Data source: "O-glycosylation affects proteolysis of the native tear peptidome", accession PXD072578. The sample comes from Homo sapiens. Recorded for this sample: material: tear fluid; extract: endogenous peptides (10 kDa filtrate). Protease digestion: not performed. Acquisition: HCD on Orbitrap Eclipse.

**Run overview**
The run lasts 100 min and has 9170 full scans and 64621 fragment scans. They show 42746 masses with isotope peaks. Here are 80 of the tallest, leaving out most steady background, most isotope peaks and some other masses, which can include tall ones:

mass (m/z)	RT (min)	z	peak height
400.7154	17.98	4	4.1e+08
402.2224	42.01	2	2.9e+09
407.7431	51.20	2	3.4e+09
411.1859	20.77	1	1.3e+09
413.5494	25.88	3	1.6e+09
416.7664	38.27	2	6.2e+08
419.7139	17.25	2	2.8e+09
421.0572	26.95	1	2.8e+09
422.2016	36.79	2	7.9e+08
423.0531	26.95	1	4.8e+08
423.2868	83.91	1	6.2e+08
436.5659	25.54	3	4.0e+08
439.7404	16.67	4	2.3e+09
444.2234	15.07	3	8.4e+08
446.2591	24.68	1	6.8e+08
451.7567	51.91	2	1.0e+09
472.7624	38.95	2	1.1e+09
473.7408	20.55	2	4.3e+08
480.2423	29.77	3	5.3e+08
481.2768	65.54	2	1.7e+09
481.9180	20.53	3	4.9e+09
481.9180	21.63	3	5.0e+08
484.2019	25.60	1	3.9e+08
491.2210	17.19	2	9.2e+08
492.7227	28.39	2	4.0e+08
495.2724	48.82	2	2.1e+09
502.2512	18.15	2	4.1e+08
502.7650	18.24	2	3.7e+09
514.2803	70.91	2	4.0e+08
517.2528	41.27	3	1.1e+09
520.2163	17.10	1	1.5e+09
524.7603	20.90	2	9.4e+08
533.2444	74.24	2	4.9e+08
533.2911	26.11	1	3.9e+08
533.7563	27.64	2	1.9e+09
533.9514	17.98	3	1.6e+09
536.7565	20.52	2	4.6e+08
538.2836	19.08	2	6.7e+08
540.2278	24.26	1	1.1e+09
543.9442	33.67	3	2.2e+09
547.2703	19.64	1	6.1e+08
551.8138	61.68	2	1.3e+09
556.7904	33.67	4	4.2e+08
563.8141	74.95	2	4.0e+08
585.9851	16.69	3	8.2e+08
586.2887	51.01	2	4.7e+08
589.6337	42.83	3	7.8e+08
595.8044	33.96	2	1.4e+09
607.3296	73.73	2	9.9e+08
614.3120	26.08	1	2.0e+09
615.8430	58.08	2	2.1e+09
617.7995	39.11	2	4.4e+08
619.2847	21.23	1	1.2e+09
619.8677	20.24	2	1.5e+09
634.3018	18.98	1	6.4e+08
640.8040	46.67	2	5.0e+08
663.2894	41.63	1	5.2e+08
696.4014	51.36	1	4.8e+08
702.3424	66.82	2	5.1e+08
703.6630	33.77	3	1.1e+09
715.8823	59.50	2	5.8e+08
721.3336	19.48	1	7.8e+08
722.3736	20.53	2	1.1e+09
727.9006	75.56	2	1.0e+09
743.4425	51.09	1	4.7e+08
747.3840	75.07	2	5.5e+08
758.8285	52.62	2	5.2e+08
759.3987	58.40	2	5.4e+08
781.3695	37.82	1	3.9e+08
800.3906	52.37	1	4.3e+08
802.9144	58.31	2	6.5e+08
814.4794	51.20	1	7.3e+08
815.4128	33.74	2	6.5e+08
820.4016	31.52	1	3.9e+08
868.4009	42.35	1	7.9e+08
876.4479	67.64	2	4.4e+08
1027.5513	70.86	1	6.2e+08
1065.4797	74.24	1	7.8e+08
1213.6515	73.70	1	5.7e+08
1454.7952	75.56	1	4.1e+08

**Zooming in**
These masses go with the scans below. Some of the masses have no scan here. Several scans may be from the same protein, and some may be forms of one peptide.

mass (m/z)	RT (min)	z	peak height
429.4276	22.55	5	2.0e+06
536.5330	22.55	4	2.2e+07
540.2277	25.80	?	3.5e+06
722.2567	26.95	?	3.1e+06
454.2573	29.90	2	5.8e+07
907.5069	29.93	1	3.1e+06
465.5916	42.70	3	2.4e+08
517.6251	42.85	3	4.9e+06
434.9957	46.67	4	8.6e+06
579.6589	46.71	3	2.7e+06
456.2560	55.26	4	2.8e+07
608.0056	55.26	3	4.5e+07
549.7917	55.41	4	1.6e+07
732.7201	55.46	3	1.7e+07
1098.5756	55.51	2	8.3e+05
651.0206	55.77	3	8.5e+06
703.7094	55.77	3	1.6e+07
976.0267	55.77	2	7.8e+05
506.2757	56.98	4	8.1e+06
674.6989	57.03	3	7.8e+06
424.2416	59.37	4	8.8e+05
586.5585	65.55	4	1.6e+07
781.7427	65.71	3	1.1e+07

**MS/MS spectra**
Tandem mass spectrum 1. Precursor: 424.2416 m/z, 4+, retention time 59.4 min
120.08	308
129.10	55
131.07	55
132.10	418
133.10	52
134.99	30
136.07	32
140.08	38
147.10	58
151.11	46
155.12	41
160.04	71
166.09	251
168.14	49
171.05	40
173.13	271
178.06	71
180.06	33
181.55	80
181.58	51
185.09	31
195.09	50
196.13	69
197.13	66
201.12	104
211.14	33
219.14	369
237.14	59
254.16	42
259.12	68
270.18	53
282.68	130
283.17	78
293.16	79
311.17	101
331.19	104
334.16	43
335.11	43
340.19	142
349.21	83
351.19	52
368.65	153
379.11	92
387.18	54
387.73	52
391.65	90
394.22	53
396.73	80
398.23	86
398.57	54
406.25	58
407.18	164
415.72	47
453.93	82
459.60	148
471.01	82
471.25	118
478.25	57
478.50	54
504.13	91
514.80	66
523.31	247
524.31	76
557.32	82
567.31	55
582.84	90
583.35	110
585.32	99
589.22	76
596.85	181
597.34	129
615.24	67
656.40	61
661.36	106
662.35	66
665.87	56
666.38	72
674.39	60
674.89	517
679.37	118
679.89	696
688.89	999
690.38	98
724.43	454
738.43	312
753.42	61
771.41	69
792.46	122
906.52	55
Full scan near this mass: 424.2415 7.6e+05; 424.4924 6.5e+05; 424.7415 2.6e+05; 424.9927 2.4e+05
Peptide matches:
#1 GHRQLSLPRFPSVSL: confident
From: Proline-rich protein 4 (PRR4, Q16378)
Ion assignments: 688.89 (b12++); 679.89 (b12-H2O++); 132.10 (y1); 219.14 (y2); 738.43 (b13++); 120.08 (immonium F); 523.31 (b9++); 596.85 (b10++); 459.60 (b12+++); 340.19 (b6++); 792.46 (b7); 679.37 (b6); 661.36 (b6-H2O); 201.12 (y2-H2O); 585.32 (int. PRFPS); 398.23 (b10+++); 349.21 (b9+++); 396.73 (b7++); 662.35 (b6-NH3); 514.80 (b9-NH3++); 387.73 (b7-H2O++); 351.19 (b3); 195.09 (b2); 334.16 (b3-NH3); 254.16 (int. PR)

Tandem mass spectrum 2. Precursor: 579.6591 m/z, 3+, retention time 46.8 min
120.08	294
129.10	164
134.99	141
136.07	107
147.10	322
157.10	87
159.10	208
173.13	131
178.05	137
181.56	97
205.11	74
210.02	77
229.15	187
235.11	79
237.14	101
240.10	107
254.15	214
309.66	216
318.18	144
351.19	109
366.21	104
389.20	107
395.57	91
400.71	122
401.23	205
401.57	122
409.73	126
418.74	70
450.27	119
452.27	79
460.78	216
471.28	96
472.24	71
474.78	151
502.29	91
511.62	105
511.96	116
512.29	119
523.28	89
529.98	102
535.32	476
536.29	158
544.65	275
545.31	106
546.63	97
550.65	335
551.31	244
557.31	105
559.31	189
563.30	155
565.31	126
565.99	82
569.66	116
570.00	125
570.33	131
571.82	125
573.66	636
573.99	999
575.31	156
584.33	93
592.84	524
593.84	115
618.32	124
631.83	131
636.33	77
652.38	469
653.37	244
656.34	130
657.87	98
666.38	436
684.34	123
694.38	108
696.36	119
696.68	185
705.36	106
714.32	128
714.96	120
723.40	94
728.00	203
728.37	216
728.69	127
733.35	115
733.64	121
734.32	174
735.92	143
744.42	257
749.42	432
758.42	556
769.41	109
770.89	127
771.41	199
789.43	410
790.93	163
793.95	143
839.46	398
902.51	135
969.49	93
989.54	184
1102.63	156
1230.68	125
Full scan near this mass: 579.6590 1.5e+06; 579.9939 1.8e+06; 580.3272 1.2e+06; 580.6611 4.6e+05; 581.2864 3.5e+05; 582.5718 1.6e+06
Peptide matches:
#1 RGHRQLSLPRFPSVS: confident
From: Proline-rich protein 4 (PRR4, Q16378)
Ion assignments: 573.99 (precursor-NH3+++); 573.66 (precursor-H2O+++); 758.42 (b13-NH3++); 592.84 (b10-NH3++); 666.38 (b11-NH3++); 789.43 (y7); 120.08 (immonium F); 309.66 (b5-NH3++); 254.15 (b4++); 401.23 (int. PRF); 771.41 (y7-H2O); 989.54 (y9); 790.93 (y14++); 1102.63 (y10); 474.78 (b8++); 318.18 (b5++); 902.51 (y8); 409.73 (b7-NH3++); 1230.68 (y11); 618.32 (b5-NH3); 351.19 (b3); 389.20 (y4); 366.21 (b6-NH3++); 723.40 (b12++)

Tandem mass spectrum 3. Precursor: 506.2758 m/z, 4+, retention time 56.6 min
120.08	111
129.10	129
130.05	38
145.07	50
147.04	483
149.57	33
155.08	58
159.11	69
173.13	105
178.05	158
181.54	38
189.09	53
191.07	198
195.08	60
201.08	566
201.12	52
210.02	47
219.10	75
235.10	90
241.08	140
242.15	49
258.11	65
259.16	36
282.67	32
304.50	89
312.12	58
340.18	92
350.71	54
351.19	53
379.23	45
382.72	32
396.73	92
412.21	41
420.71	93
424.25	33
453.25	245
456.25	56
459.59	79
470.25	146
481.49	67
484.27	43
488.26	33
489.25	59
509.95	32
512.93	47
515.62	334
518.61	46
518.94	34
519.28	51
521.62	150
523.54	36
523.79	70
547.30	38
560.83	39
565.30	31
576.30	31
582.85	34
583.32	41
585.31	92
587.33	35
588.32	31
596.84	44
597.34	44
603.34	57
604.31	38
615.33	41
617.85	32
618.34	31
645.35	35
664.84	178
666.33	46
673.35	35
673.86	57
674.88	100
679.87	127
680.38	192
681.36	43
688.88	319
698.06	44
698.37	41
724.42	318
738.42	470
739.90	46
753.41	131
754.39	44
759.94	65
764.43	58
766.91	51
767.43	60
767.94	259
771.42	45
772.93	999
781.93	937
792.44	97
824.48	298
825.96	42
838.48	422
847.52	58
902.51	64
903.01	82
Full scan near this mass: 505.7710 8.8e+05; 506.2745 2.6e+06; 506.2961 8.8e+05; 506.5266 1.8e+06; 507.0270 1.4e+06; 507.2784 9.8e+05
Relative to scan 1, the neutral mass is about 328.14 Da heavier. Recurring here: that scan's b3, b6++, b7, b7++, b10++, b12++, b12+++ and b13++.
Peptide matches:
#1 GHRQLSLPRFPSVSLQEA: confident
From: Proline-rich protein 4 (PRR4, Q16378)
Ion assignments: 772.93 (b14-H2O++); 781.93 (b14++); 201.08 (y2-H2O); 738.42 (b13++); 838.48 (b15++); 688.88 (b12++); 680.38 (b12-H2O++ isotope); 521.62 (b14+++); 679.87 (b12-H2O++); 120.08 (immonium F); 792.44 (b7); 396.73 (b7++); 585.31 (int. PRFPS); 340.18 (b6++); 903.01 (b16++ isotope); 459.59 (b12+++); 219.10 (y2); 258.11 (int. QE); 902.51 (b16++); 351.19 (b3); 201.12 (int. LS); 597.34 (b10++ isotope); 596.84 (b10++); 488.26 (int. RFPS)

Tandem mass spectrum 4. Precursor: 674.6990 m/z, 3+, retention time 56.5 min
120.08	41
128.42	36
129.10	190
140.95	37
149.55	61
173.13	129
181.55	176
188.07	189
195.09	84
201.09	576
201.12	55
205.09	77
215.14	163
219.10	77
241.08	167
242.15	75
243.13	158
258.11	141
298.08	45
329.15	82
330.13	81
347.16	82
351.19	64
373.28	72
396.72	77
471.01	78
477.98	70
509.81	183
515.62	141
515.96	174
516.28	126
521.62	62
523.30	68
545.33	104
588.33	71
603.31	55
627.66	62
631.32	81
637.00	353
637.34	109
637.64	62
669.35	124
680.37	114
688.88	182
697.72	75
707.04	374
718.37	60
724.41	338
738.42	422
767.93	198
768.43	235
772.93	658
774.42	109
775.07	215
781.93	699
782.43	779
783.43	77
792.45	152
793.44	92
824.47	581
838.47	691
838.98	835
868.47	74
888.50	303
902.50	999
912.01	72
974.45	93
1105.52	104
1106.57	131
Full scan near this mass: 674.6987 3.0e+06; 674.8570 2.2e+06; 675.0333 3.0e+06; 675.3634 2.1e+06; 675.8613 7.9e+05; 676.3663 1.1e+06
Same neutral mass as scan 3, at another charge and at about the same time. Shared peaks include that scan's b7, b7++, b12++, b13++, b14++, b15++, b16++ and y2.
Peptide matches:
#1 GHRQLSLPRFPSVSLQEA: confident
From: Proline-rich protein 4 (PRR4, Q16378)
Ion assignments: 902.50 (b16++); 838.98 (b15++ isotope); 782.43 (b14++ isotope); 781.93 (b14++); 838.47 (b15++); 772.93 (b14-H2O++); 201.09 (y2-H2O); 738.42 (b13++); 688.88 (b12++); 792.45 (b7); 680.37 (b12-NH3++); 195.09 (b2); 329.15 (y3-H2O); 347.16 (y3); 330.13 (y3-NH3); 219.10 (y2); 396.72 (b7++); 588.33 (b10-NH3++); 523.30 (b9++); 351.19 (b3); 120.08 (immonium F)

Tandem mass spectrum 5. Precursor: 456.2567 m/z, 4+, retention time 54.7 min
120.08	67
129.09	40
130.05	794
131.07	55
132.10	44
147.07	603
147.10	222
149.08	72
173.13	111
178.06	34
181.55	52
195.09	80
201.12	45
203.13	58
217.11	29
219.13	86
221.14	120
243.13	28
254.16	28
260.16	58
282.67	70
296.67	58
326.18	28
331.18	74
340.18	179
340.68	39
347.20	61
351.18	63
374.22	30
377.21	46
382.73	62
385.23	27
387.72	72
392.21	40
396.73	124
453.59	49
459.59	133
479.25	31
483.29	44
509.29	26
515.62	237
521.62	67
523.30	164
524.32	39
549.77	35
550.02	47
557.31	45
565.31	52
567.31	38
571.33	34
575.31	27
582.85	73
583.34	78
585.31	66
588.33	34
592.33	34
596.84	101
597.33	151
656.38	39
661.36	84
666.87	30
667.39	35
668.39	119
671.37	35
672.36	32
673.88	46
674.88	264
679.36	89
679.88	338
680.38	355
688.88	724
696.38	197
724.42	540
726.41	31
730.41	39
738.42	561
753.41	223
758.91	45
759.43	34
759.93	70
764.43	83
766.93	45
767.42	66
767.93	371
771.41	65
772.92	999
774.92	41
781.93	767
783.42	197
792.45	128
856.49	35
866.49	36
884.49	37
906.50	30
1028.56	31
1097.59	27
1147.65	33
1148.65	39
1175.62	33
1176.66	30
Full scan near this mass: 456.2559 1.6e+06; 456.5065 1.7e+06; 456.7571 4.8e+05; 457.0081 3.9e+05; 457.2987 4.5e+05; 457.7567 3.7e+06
Against scan 1, the neutral mass is about 128.06 Da heavier. Recurring here: that scan's b6++, b7, b7++, b9++, b10++, b12++, b12+++ and b13++. Moved by the same mass: scan 1's y1 to 260.16 (y2 here).
Peptide matches:
#1 GHRQLSLPRFPSVSLQ: confident
From: Proline-rich protein 4 (PRR4, Q16378)
Ion assignments: 772.92 (b14-H2O++); 130.05 (y1-NH3); 781.93 (b14++); 688.88 (b12++); 147.07 (y1); 738.42 (b13++); 680.38 (b12-NH3++); 679.88 (b12-H2O++); 340.18 (b6++); 523.30 (b9++); 459.59 (b12+++); 792.45 (b7); 396.73 (b7++); 596.84 (b10++); 679.36 (b6); 661.36 (b6-H2O); 195.09 (b2); 331.18 (b6-H2O++); 387.72 (b7-H2O++); 120.08 (immonium F); 521.62 (b14+++); 585.31 (int. PRFPS); 351.18 (b3); 260.16 (y2); 296.67 (b5++); 592.33 (b5); 588.33 (b10-NH3++); 479.25 (b4); 243.13 (y2-NH3); 254.16 (int. PR); 575.31 (b5-NH3)

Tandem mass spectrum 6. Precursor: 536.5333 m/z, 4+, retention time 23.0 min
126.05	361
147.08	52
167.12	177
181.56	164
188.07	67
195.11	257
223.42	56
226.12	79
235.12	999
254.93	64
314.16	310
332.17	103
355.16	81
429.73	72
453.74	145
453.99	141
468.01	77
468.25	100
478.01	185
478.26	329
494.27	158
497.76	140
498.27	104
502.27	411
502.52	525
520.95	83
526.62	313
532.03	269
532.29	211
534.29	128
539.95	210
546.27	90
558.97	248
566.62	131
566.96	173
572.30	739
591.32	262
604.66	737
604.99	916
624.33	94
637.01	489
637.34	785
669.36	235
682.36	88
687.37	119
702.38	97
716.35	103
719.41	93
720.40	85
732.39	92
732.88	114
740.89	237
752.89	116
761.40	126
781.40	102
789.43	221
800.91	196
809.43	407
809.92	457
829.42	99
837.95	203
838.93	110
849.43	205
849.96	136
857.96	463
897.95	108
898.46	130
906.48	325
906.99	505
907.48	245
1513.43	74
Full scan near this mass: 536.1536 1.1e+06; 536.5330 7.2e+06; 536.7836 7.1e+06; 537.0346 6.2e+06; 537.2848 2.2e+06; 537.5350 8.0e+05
Peptide matches:
#1 HPPPPPFQNQQRPPRRGH: confident
From: Proline-rich protein 4 (PRR4, Q16378)
Ion assignments: 235.12 (b2); 604.99 (y15+++ isotope); 637.34 (y16+++ isotope); 572.30 (y14+++); 604.66 (y15+++); 502.52 (y17++++ isotope); 906.99 (y15++ isotope); 637.01 (y16+++); 857.96 (y14++); 809.92 (b14++); 502.27 (y17++++); 809.43 (y13++); 478.26 (y16++++ isotope); 906.48 (y15++); 314.16 (b3-H2O); 532.03 (precursor-H2O++++); 195.11 (int. PP); 669.36 (y17+++); 539.95 (y13+++); 849.43 (y14-NH3++); 800.91 (b14-H2O++); 478.01 (y16++++); 167.12 (int. PP-CO); 898.46 (b8); 687.37 (y11++); 332.17 (b3); 702.38 (y6-NH3); 719.41 (y6)

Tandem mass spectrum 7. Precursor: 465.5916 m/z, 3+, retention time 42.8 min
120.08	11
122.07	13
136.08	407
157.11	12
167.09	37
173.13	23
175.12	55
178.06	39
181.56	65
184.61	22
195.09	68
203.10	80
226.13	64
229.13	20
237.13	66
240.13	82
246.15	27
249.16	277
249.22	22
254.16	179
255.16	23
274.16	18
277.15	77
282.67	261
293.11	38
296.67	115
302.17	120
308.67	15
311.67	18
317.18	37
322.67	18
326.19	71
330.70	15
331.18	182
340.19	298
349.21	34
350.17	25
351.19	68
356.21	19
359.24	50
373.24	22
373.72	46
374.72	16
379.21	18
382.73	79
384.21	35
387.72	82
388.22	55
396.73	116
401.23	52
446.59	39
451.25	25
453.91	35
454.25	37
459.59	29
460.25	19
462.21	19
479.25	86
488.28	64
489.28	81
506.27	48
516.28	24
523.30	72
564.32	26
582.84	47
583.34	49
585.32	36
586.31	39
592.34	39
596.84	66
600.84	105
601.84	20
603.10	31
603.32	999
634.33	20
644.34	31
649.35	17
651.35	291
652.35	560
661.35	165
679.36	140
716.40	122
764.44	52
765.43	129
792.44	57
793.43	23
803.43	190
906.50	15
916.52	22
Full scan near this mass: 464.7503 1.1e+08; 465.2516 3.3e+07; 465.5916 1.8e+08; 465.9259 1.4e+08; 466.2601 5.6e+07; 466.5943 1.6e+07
Relative to scan 1, this peptide measures about 299.18 Da lighter. Recurring here: that scan's b2, b3, b6, b6++, b7++, b9++ and b10++.
Peptide matches:
#1 GHRQLSLPRFPS: confident
From: Proline-rich protein 4 (PRR4, Q16378)
Ion assignments: 603.32 (y5); 340.19 (b6++); 803.43 (y7); 331.18 (b6-H2O++); 254.16 (int. PR); 661.35 (b6-H2O); 679.36 (b6); 716.40 (y6); 302.17 (y5++); 396.73 (b7++); 296.67 (b5++); 600.84 (y10++); 479.25 (b4); 387.72 (b7-H2O++); 240.13 (b4++); 203.10 (y2); 523.30 (b9++); 195.09 (b2); 351.19 (b3); 596.84 (b10++); 792.44 (b7); 388.22 (b7-NH3++); 401.23 (int. PRF); 764.44 (a7); 506.27 (y4); 592.34 (b5); 446.59 (y11+++); 167.09 (a2); 585.32 (y5-H2O); 459.59 (precursor-H2O+++); 350.17 (y3); 451.25 (a4); 916.52 (y8); 462.21 (b4-NH3); 120.08 (immonium F)

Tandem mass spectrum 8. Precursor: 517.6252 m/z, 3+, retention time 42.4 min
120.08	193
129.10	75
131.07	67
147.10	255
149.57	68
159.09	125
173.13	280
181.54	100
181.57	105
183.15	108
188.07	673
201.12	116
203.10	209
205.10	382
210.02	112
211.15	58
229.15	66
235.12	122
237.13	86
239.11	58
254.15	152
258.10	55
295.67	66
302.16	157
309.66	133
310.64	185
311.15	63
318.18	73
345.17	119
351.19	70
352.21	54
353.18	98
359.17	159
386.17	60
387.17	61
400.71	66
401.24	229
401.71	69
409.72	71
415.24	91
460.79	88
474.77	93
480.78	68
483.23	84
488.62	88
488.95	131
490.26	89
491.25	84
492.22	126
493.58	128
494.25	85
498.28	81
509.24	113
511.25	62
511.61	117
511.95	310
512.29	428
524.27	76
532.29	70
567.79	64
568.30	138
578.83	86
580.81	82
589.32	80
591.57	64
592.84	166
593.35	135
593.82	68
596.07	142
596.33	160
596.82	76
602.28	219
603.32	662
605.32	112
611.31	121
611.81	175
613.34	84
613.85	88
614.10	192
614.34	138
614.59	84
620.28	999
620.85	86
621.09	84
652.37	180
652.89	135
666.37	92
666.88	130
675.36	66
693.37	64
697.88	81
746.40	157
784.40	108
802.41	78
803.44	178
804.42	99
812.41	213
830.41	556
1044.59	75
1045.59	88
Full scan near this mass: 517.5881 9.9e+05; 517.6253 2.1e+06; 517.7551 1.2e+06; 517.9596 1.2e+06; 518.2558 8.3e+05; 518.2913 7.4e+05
Compared with scan 7, the neutral mass is about 156.10 Da heavier. The peaks in common include scan 7's y2, y5, y5++ and y7. Shifted by that mass, divided by the ion's charge: that scan's b2 to 351.19 (b3 here), b4++ to 318.18 (b5++ here), b7++ to 474.77 (b8++ here).
Peptide matches:
#1 RGHRQLSLPRFPS: confident
From: Proline-rich protein 4 (PRR4, Q16378)
Ion assignments: 603.32 (y5); 512.29 (precursor-NH3+++ isotope); 511.95 (precursor-NH3+++); 203.10 (y2); 120.08 (immonium F); 803.44 (y7); 592.84 (b10-NH3++); 302.16 (y5++); 254.15 (b4++); 309.66 (b5-NH3++); 511.61 (precursor-H2O+++); 474.77 (b8++); 666.37 (b11-NH3++); 490.26 (b4-NH3); 1045.59 (b9); 498.28 (int. PRFP); 697.88 (y12++); 1044.59 (y9); 318.18 (b5++); 409.72 (b7-NH3++); 351.19 (b3)

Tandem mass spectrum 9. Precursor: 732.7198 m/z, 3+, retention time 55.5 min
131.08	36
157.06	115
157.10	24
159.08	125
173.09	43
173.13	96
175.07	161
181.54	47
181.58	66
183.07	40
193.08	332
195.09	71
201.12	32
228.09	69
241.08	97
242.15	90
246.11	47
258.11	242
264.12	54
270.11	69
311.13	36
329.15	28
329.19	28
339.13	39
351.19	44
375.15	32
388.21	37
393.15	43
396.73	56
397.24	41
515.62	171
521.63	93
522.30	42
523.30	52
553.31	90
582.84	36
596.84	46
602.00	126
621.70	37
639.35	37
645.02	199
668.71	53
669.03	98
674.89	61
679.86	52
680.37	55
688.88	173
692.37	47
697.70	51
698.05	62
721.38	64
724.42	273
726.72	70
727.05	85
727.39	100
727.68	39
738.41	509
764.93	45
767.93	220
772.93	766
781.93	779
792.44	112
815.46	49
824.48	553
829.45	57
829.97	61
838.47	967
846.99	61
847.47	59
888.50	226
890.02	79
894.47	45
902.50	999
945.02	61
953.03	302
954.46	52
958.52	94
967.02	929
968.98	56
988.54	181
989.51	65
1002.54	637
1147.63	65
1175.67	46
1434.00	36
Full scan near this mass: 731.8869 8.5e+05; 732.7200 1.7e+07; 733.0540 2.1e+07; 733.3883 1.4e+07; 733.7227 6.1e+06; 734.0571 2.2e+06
Against scan 4, the neutral mass is about 174.06 Da heavier. The peaks in common include that scan's b3, b7, b7++, b12++, b13++, b14++, b15++ and b16++.
Peptide matches:
#1 GHRQLSLPRFPSVSLQEASS: confident
From: Proline-rich protein 4 (PRR4, Q16378)
Ion assignments: 902.50 (b16++); 838.47 (b15++); 967.02 (b17++); 781.93 (b14++); 772.93 (b14-H2O++); 1002.54 (b18++); 738.41 (b13++); 193.08 (y2); 258.11 (int. QE); 688.88 (b12++); 175.07 (y2-H2O); 159.08 (int. AS); 792.44 (b7); 242.15 (int. QL); 727.05 (precursor-NH3+++); 195.09 (b2); 726.72 (precursor-H2O+++); 396.73 (b7++); 680.37 (b12-NH3++); 264.12 (y3); 246.11 (y3-H2O); 596.84 (b10++); 351.19 (b3); 388.21 (b7-NH3++); 131.08 (int. AS-CO); 201.12 (int. LS); 375.15 (y4-H2O); 329.15 (int. QEA)

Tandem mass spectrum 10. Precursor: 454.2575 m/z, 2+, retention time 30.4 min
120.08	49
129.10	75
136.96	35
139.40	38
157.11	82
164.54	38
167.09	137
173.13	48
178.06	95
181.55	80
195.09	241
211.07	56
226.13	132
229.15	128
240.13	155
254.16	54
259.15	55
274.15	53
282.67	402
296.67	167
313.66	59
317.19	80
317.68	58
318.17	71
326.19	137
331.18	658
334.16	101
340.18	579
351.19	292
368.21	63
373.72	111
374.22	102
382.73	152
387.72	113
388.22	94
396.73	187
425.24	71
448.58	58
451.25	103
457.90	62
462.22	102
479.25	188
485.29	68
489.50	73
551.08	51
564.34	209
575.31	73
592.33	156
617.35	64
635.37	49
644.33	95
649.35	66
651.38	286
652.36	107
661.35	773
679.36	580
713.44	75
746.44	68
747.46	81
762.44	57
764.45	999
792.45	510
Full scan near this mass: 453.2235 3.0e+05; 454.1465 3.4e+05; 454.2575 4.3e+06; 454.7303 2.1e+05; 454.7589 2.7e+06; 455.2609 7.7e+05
Compared with scan 7, the neutral mass is about 487.25 Da lighter. Recurring here: scan 7's b4, b4++, b5, b5++, b6, b6++, b7 and b7++. Moved by the same mass: scan 7's y6 to 229.15 (y2 here).
Peptide matches:
#1 GHRQLSLP: fairly confident
From: Proline-rich protein 4 (PRR4, Q16378)
Ion assignments: 764.45 (a7); 661.35 (b6-H2O); 331.18 (b6-H2O++); 679.36 (b6); 340.18 (b6++); 792.45 (b7); 351.19 (b3); 195.09 (b2); 479.25 (b4); 396.73 (b7++); 296.67 (b5++); 592.33 (b5); 240.13 (b4++); 167.09 (a2); 229.15 (y2); 387.72 (b7-H2O++); 462.22 (b4-NH3); 334.16 (b3-NH3); 388.22 (b7-NH3++); 713.44 (y6); 575.31 (b5-NH3)

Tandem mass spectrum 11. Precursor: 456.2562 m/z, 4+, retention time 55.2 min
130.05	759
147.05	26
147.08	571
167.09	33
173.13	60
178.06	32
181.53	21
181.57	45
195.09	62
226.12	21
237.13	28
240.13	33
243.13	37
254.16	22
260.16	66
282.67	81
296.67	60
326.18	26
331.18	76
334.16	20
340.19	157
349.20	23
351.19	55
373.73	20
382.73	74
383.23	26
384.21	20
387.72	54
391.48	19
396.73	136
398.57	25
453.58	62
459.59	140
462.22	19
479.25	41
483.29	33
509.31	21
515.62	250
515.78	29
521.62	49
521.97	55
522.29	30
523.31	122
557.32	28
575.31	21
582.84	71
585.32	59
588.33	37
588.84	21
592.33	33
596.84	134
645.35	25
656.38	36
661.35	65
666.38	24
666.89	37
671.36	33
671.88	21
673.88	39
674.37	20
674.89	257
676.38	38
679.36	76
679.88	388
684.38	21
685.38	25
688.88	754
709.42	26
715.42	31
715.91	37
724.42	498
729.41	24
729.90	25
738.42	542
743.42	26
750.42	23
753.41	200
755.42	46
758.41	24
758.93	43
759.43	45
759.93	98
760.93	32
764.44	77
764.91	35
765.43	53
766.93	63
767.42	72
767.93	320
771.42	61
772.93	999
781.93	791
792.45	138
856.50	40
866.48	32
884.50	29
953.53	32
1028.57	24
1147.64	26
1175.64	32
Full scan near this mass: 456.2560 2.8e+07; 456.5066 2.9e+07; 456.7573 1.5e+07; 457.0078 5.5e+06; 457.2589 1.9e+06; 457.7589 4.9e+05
Same precursor as scan 5 and at about the same time. Recurring here: scan 5's b10++, b12++, b12+++, b13++, b14++, b14+++, y1 and y2.
Peptide matches:
#1 GHRQLSLPRFPSVSLQ: confident
From: Proline-rich protein 4 (PRR4, Q16378)
Ion assignments: 772.93 (b14-H2O++); 781.93 (b14++); 130.05 (y1-NH3); 688.88 (b12++); 147.08 (y1); 738.42 (b13++); 679.88 (b12-H2O++); 340.19 (b6++); 459.59 (b12+++); 792.45 (b7); 396.73 (b7++); 596.84 (b10++); 523.31 (b9++); 679.36 (b6); 331.18 (b6-H2O++); 260.16 (y2); 661.35 (b6-H2O); 195.09 (b2); 296.67 (b5++); 585.32 (int. PRFPS); 351.19 (b3); 387.72 (b7-H2O++); 521.62 (b14+++); 479.25 (b4); 243.13 (y2-NH3); 588.33 (b10-NH3++); 592.33 (b5); 167.09 (a2); 240.13 (b4++); 1175.64 (b10-NH3); 515.78 (y9++); 729.90 (b13-NH3++); 729.41 (b13-H2O++); 1028.57 (b9-NH3); 349.20 (b9+++); 254.16 (int. PR); 575.31 (b5-NH3); 684.38 (int. PRFPSV); 334.16 (b3-NH3); 462.22 (b4-NH3)

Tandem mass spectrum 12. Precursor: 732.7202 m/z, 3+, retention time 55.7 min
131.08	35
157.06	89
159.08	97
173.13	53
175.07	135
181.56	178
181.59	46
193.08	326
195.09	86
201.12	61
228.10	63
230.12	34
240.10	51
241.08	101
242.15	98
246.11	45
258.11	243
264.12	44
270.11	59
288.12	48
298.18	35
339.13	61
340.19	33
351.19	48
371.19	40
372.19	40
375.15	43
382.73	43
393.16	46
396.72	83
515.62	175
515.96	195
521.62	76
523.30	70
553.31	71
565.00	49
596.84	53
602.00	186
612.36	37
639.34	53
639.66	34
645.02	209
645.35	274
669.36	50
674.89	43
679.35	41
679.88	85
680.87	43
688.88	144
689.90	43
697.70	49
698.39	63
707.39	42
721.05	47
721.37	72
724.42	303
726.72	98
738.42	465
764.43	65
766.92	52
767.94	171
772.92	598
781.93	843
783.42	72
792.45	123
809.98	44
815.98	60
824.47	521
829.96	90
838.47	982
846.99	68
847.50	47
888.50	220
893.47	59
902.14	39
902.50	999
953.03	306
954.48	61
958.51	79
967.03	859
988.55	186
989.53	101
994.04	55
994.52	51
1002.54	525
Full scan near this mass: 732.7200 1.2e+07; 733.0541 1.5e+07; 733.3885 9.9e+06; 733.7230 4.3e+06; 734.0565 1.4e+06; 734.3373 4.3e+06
The same precursor as scan 9 and at about the same time. Recurring here: scan 9's b13++, b14++, b15++, b16++, b17++, b18++, y2 and y3.
Peptide matches:
#1 GHRQLSLPRFPSVSLQEASS: confident
From: Proline-rich protein 4 (PRR4, Q16378)
Ion assignments: 902.50 (b16++); 838.47 (b15++); 967.03 (b17++); 781.93 (b14++); 772.92 (b14-H2O++); 1002.54 (b18++); 738.42 (b13++); 193.08 (y2); 258.11 (int. QE); 688.88 (b12++); 175.07 (y2-H2O); 792.45 (b7); 242.15 (int. QL); 726.72 (precursor-H2O+++); 159.08 (int. AS); 829.96 (b15-NH3++); 195.09 (b2); 679.88 (b12-H2O++); 396.72 (b7++); 958.51 (b17-NH3++); 523.30 (b9++); 201.12 (int. LS); 270.11 (int. EAS-H2O); 994.04 (b18-NH3++); 596.84 (b10++); 173.13 (int. LS-CO); 240.10 (int. QE-H2O); 288.12 (int. EAS); 351.19 (b3); 393.16 (y4); 246.11 (y3-H2O); 264.12 (y3); 375.15 (y4-H2O); 679.35 (b6); 371.19 (int. LQE); 131.08 (int. AS-CO); 230.12 (int. QE-CO); 340.19 (b6++)

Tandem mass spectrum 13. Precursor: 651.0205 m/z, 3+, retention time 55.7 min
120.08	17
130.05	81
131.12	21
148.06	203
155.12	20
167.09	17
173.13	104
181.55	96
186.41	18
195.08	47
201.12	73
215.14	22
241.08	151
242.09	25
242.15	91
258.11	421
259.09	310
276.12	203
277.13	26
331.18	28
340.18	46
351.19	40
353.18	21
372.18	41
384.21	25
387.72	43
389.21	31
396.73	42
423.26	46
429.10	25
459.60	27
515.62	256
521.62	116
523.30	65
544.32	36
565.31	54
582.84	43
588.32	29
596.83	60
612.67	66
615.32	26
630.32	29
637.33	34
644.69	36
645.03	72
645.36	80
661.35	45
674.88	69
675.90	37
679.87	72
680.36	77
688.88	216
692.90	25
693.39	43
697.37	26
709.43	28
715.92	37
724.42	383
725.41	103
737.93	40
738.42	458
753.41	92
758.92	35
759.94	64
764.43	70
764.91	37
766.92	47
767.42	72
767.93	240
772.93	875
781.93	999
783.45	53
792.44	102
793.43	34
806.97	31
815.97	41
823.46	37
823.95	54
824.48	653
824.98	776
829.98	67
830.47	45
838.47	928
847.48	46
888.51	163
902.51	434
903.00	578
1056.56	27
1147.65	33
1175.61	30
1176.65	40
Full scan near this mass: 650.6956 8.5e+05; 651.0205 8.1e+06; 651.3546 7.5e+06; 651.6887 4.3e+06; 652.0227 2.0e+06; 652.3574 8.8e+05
Against scan 3, this peptide measures about 71.03 Da lighter. Recurring here: scan 3's b7, b7++, b10++, b12++, b13++, b14++, b15++ and b16++. Moved by the same mass: that scan's y2 to 148.06 (y1 here).
Peptide matches:
#1 GHRQLSLPRFPSVSLQE: confident
From: Proline-rich protein 4 (PRR4, Q16378)
Ion assignments: 781.93 (b14++); 838.47 (b15++); 772.93 (b14-H2O++); 903.00 (b16++ isotope); 738.42 (b13++); 902.51 (b16++); 258.11 (y2-H2O); 259.09 (y2-NH3); 688.88 (b12++); 276.12 (y2); 148.06 (y1); 173.13 (int. LS-CO); 792.44 (b7); 242.15 (int. QL); 130.05 (y1-H2O); 645.36 (b11++); 680.36 (y12++); 201.12 (int. LS); 679.87 (b12-H2O++); 645.03 (precursor-H2O+++); 523.30 (b9++); 596.83 (b10++); 195.08 (b2); 340.18 (b6++); 661.35 (b6-H2O); 387.72 (b7-H2O++); 396.73 (b7++); 372.18 (y3-NH3); 351.19 (b3); 389.21 (y3); 588.32 (b10-NH3++); 331.18 (b6-H2O++); 120.08 (immonium F); 167.09 (a2)

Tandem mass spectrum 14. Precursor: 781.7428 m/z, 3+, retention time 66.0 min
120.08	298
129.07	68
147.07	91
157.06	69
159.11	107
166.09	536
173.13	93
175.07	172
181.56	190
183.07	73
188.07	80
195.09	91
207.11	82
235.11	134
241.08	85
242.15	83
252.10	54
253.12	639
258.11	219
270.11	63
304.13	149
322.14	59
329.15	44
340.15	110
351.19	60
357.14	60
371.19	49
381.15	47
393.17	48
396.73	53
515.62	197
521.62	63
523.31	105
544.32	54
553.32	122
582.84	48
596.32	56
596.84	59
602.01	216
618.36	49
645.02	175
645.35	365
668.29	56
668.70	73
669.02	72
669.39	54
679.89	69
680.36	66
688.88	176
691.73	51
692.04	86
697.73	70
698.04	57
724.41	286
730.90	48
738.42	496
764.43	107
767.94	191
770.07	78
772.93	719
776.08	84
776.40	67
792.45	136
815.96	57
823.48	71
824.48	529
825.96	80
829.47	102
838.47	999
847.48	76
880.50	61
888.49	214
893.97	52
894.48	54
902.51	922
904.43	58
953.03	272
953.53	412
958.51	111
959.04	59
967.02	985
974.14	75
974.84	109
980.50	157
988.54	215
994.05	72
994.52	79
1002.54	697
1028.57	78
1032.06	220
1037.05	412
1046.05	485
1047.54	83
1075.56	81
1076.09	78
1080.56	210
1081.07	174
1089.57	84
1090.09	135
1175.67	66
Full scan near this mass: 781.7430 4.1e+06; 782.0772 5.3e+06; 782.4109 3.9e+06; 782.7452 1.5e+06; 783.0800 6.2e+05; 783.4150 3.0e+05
Compared with scan 12, the neutral mass is about 147.07 Da heavier. The peaks in common include scan 12's b9++, b10++, b12++, b13++, b15++, b16++, b17++ and b18++. Moved by the same mass: that scan's y2 to 340.15 (y3 here).
Peptide matches:
#1 GHRQLSLPRFPSVSLQEASSF: confident
From: Proline-rich protein 4 (PRR4, Q16378)
Ion assignments: 838.47 (b15++); 967.02 (b17++); 902.51 (b16++); 772.93 (b14-H2O++); 1002.54 (b18++); 253.12 (y2); 166.09 (y1); 738.42 (b13++); 1046.05 (b19++); 1037.05 (b19-H2O++); 120.08 (immonium F); 258.11 (int. QE); 1080.56 (b20-H2O++); 688.88 (b12++); 1081.07 (b20-NH3++); 175.07 (int. SS); 792.45 (b7); 235.11 (y2-H2O); 958.51 (b17-NH3++); 340.15 (y3); 523.31 (b9++); 829.47 (b15-H2O++); 147.07 (int. SS-CO); 195.09 (b2); 1089.57 (b20++); 776.08 (precursor-NH3+++); 242.15 (int. QL); 1028.57 (b9-NH3); 157.06 (int. SS-H2O); 679.89 (b12-H2O++); 776.40 (y14++); 680.36 (b12-NH3++); 351.19 (b3); 322.14 (y3-H2O); 596.84 (b10++); 668.29 (y6); 396.73 (b7++); 371.19 (int. LQE); 393.17 (y4-H2O)

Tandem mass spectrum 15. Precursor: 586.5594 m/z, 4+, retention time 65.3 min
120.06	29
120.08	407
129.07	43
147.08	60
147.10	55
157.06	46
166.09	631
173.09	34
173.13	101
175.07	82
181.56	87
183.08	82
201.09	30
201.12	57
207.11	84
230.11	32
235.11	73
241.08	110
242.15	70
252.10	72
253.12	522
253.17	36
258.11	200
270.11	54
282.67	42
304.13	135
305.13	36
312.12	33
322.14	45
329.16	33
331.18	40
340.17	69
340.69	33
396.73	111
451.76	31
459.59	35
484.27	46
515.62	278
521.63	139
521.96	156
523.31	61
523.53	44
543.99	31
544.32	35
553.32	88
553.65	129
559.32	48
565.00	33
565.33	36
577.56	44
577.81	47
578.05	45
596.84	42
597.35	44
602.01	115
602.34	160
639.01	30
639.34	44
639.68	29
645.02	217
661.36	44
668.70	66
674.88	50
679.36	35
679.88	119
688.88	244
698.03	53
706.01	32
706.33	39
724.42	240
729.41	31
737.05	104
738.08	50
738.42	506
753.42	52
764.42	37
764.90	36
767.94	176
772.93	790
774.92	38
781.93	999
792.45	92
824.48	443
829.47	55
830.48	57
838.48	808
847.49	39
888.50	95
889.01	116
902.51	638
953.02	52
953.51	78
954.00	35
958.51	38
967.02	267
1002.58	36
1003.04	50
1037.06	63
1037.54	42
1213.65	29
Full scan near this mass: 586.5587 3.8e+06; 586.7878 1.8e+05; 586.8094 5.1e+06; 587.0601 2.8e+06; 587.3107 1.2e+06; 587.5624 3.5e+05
The same neutral mass as scan 14, at another charge. The peaks in common include scan 14's b10++, b12++, b13++, b15++, b16++, b17++, y1 and y2.
Peptide matches:
#1 GHRQLSLPRFPSVSLQEASSF: confident
From: Proline-rich protein 4 (PRR4, Q16378)
Ion assignments: 781.93 (b14++); 838.48 (b15++); 772.93 (b14-H2O++); 902.51 (b16++); 166.09 (y1); 253.12 (y2); 738.42 (b13++); 120.08 (immonium F); 967.02 (b17++); 688.88 (b12++); 645.02 (b17+++); 258.11 (int. QE); 602.34 (b16+++ isotope); 521.96 (b14+++ isotope); 521.63 (b14+++); 679.88 (b12-H2O++); 602.01 (b16+++); 396.73 (b7++); 173.13 (int. LS-CO); 792.45 (b7); 175.07 (int. SS); 183.08 (int. EA-H2O); 235.11 (y2-H2O); 242.15 (int. QL); 668.70 (b18+++); 1037.06 (b19-H2O++); 523.31 (b9++); 147.08 (int. SS-CO); 201.12 (int. LS); 829.47 (b15-H2O++); 559.32 (b15+++); 157.06 (int. SS-H2O); 322.14 (y3-H2O); 661.36 (b6-H2O); 1037.54 (b19-NH3++); 596.84 (b10++); 331.18 (b6-H2O++); 958.51 (b17-NH3++); 679.36 (b6); 459.59 (b12+++); 173.09 (int. EA-CO); 230.11 (int. QE-CO); 729.41 (b13-H2O++); 201.09 (int. EA)

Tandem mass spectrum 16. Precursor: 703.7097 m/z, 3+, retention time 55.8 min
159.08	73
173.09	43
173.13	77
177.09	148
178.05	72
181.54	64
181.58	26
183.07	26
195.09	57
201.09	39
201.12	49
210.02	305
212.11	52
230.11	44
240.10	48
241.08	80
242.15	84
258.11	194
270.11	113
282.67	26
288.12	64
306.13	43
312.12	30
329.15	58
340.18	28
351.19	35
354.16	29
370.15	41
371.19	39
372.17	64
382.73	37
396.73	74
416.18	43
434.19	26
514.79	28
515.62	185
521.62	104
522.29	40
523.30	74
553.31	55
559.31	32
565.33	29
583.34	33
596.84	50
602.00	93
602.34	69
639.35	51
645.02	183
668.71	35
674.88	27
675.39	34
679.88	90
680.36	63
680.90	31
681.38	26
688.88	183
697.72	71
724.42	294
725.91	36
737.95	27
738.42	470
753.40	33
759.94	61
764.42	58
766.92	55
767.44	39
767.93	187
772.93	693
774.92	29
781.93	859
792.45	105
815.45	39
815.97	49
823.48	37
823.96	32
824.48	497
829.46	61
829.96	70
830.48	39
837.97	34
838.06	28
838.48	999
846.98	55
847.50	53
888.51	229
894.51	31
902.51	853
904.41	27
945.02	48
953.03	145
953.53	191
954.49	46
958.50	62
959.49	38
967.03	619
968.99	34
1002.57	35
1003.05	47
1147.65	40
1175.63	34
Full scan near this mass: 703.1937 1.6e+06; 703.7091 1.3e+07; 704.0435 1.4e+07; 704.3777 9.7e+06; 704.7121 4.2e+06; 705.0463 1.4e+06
Compared with scan 9, the neutral mass is about 87.03 Da lighter. Shared peaks include scan 9's b7++, b10++, b12++, b13++, b14++, b15++, b16++ and b17++. Moved by the same mass: that scan's y3 to 177.09 (y2 here).
Peptide matches:
#1 GHRQLSLPRFPSVSLQEAS: confident
From: Proline-rich protein 4 (PRR4, Q16378)
Ion assignments: 838.48 (b15++); 781.93 (b14++); 902.51 (b16++); 772.93 (b14-H2O++); 967.03 (b17++); 738.42 (b13++); 258.11 (int. QE); 688.88 (b12++); 177.09 (y2); 792.45 (b7); 679.88 (b12-H2O++); 242.15 (int. QL); 173.13 (int. LS-CO); 396.73 (b7++); 523.30 (b9++); 159.08 (y2-H2O); 697.72 (precursor-H2O+++); 829.96 (b15-NH3++); 288.12 (y3-H2O); 680.36 (b12-NH3++); 958.50 (b17-NH3++); 829.46 (b15-H2O++); 195.09 (b2); 596.84 (b10++); 201.12 (int. LS); 416.18 (y4-H2O); 306.13 (y3); 173.09 (int. EA-CO); 371.19 (int. LQE); 201.09 (int. EA); 351.19 (b3); 1175.63 (b10-NH3); 514.79 (b9-NH3++); 340.18 (b6++); 434.19 (y4)

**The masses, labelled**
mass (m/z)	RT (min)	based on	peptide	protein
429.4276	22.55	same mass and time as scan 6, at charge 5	HPPPPPFQNQQRPPRRGH	PRR4
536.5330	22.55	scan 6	HPPPPPFQNQQRPPRRGH	PRR4
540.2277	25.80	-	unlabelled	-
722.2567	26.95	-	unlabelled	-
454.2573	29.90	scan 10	GHRQLSLP	PRR4
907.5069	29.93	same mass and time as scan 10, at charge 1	GHRQLSLP	PRR4
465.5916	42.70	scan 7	GHRQLSLPRFPS	PRR4
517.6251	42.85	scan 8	RGHRQLSLPRFPS	PRR4
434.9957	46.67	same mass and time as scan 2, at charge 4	RGHRQLSLPRFPSVS	PRR4
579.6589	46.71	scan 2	RGHRQLSLPRFPSVS	PRR4
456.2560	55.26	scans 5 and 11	GHRQLSLPRFPSVSLQ	PRR4
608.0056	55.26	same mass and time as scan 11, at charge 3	GHRQLSLPRFPSVSLQ	PRR4
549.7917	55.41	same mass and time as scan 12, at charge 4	GHRQLSLPRFPSVSLQEASS	PRR4
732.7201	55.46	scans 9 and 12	GHRQLSLPRFPSVSLQEASS	PRR4
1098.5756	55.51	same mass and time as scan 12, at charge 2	GHRQLSLPRFPSVSLQEASS	PRR4
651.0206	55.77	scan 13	GHRQLSLPRFPSVSLQE	PRR4
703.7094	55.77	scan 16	GHRQLSLPRFPSVSLQEAS	PRR4
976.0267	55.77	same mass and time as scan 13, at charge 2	GHRQLSLPRFPSVSLQE	PRR4
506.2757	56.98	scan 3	GHRQLSLPRFPSVSLQEA	PRR4
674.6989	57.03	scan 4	GHRQLSLPRFPSVSLQEA	PRR4
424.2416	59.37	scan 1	GHRQLSLPRFPSVSL	PRR4
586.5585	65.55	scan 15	GHRQLSLPRFPSVSLQEASSF	PRR4
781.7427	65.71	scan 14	GHRQLSLPRFPSVSLQEASSF	PRR4

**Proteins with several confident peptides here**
- Scans 1, 2, 3, 4, 5, 6, 7, 8, 9, 10, 11, 12, 13, 14, 15 and 16: 12 peptides of Proline-rich protein 4 (PRR4, Q16378). These scans cover residues 82-118 of its 134 residues.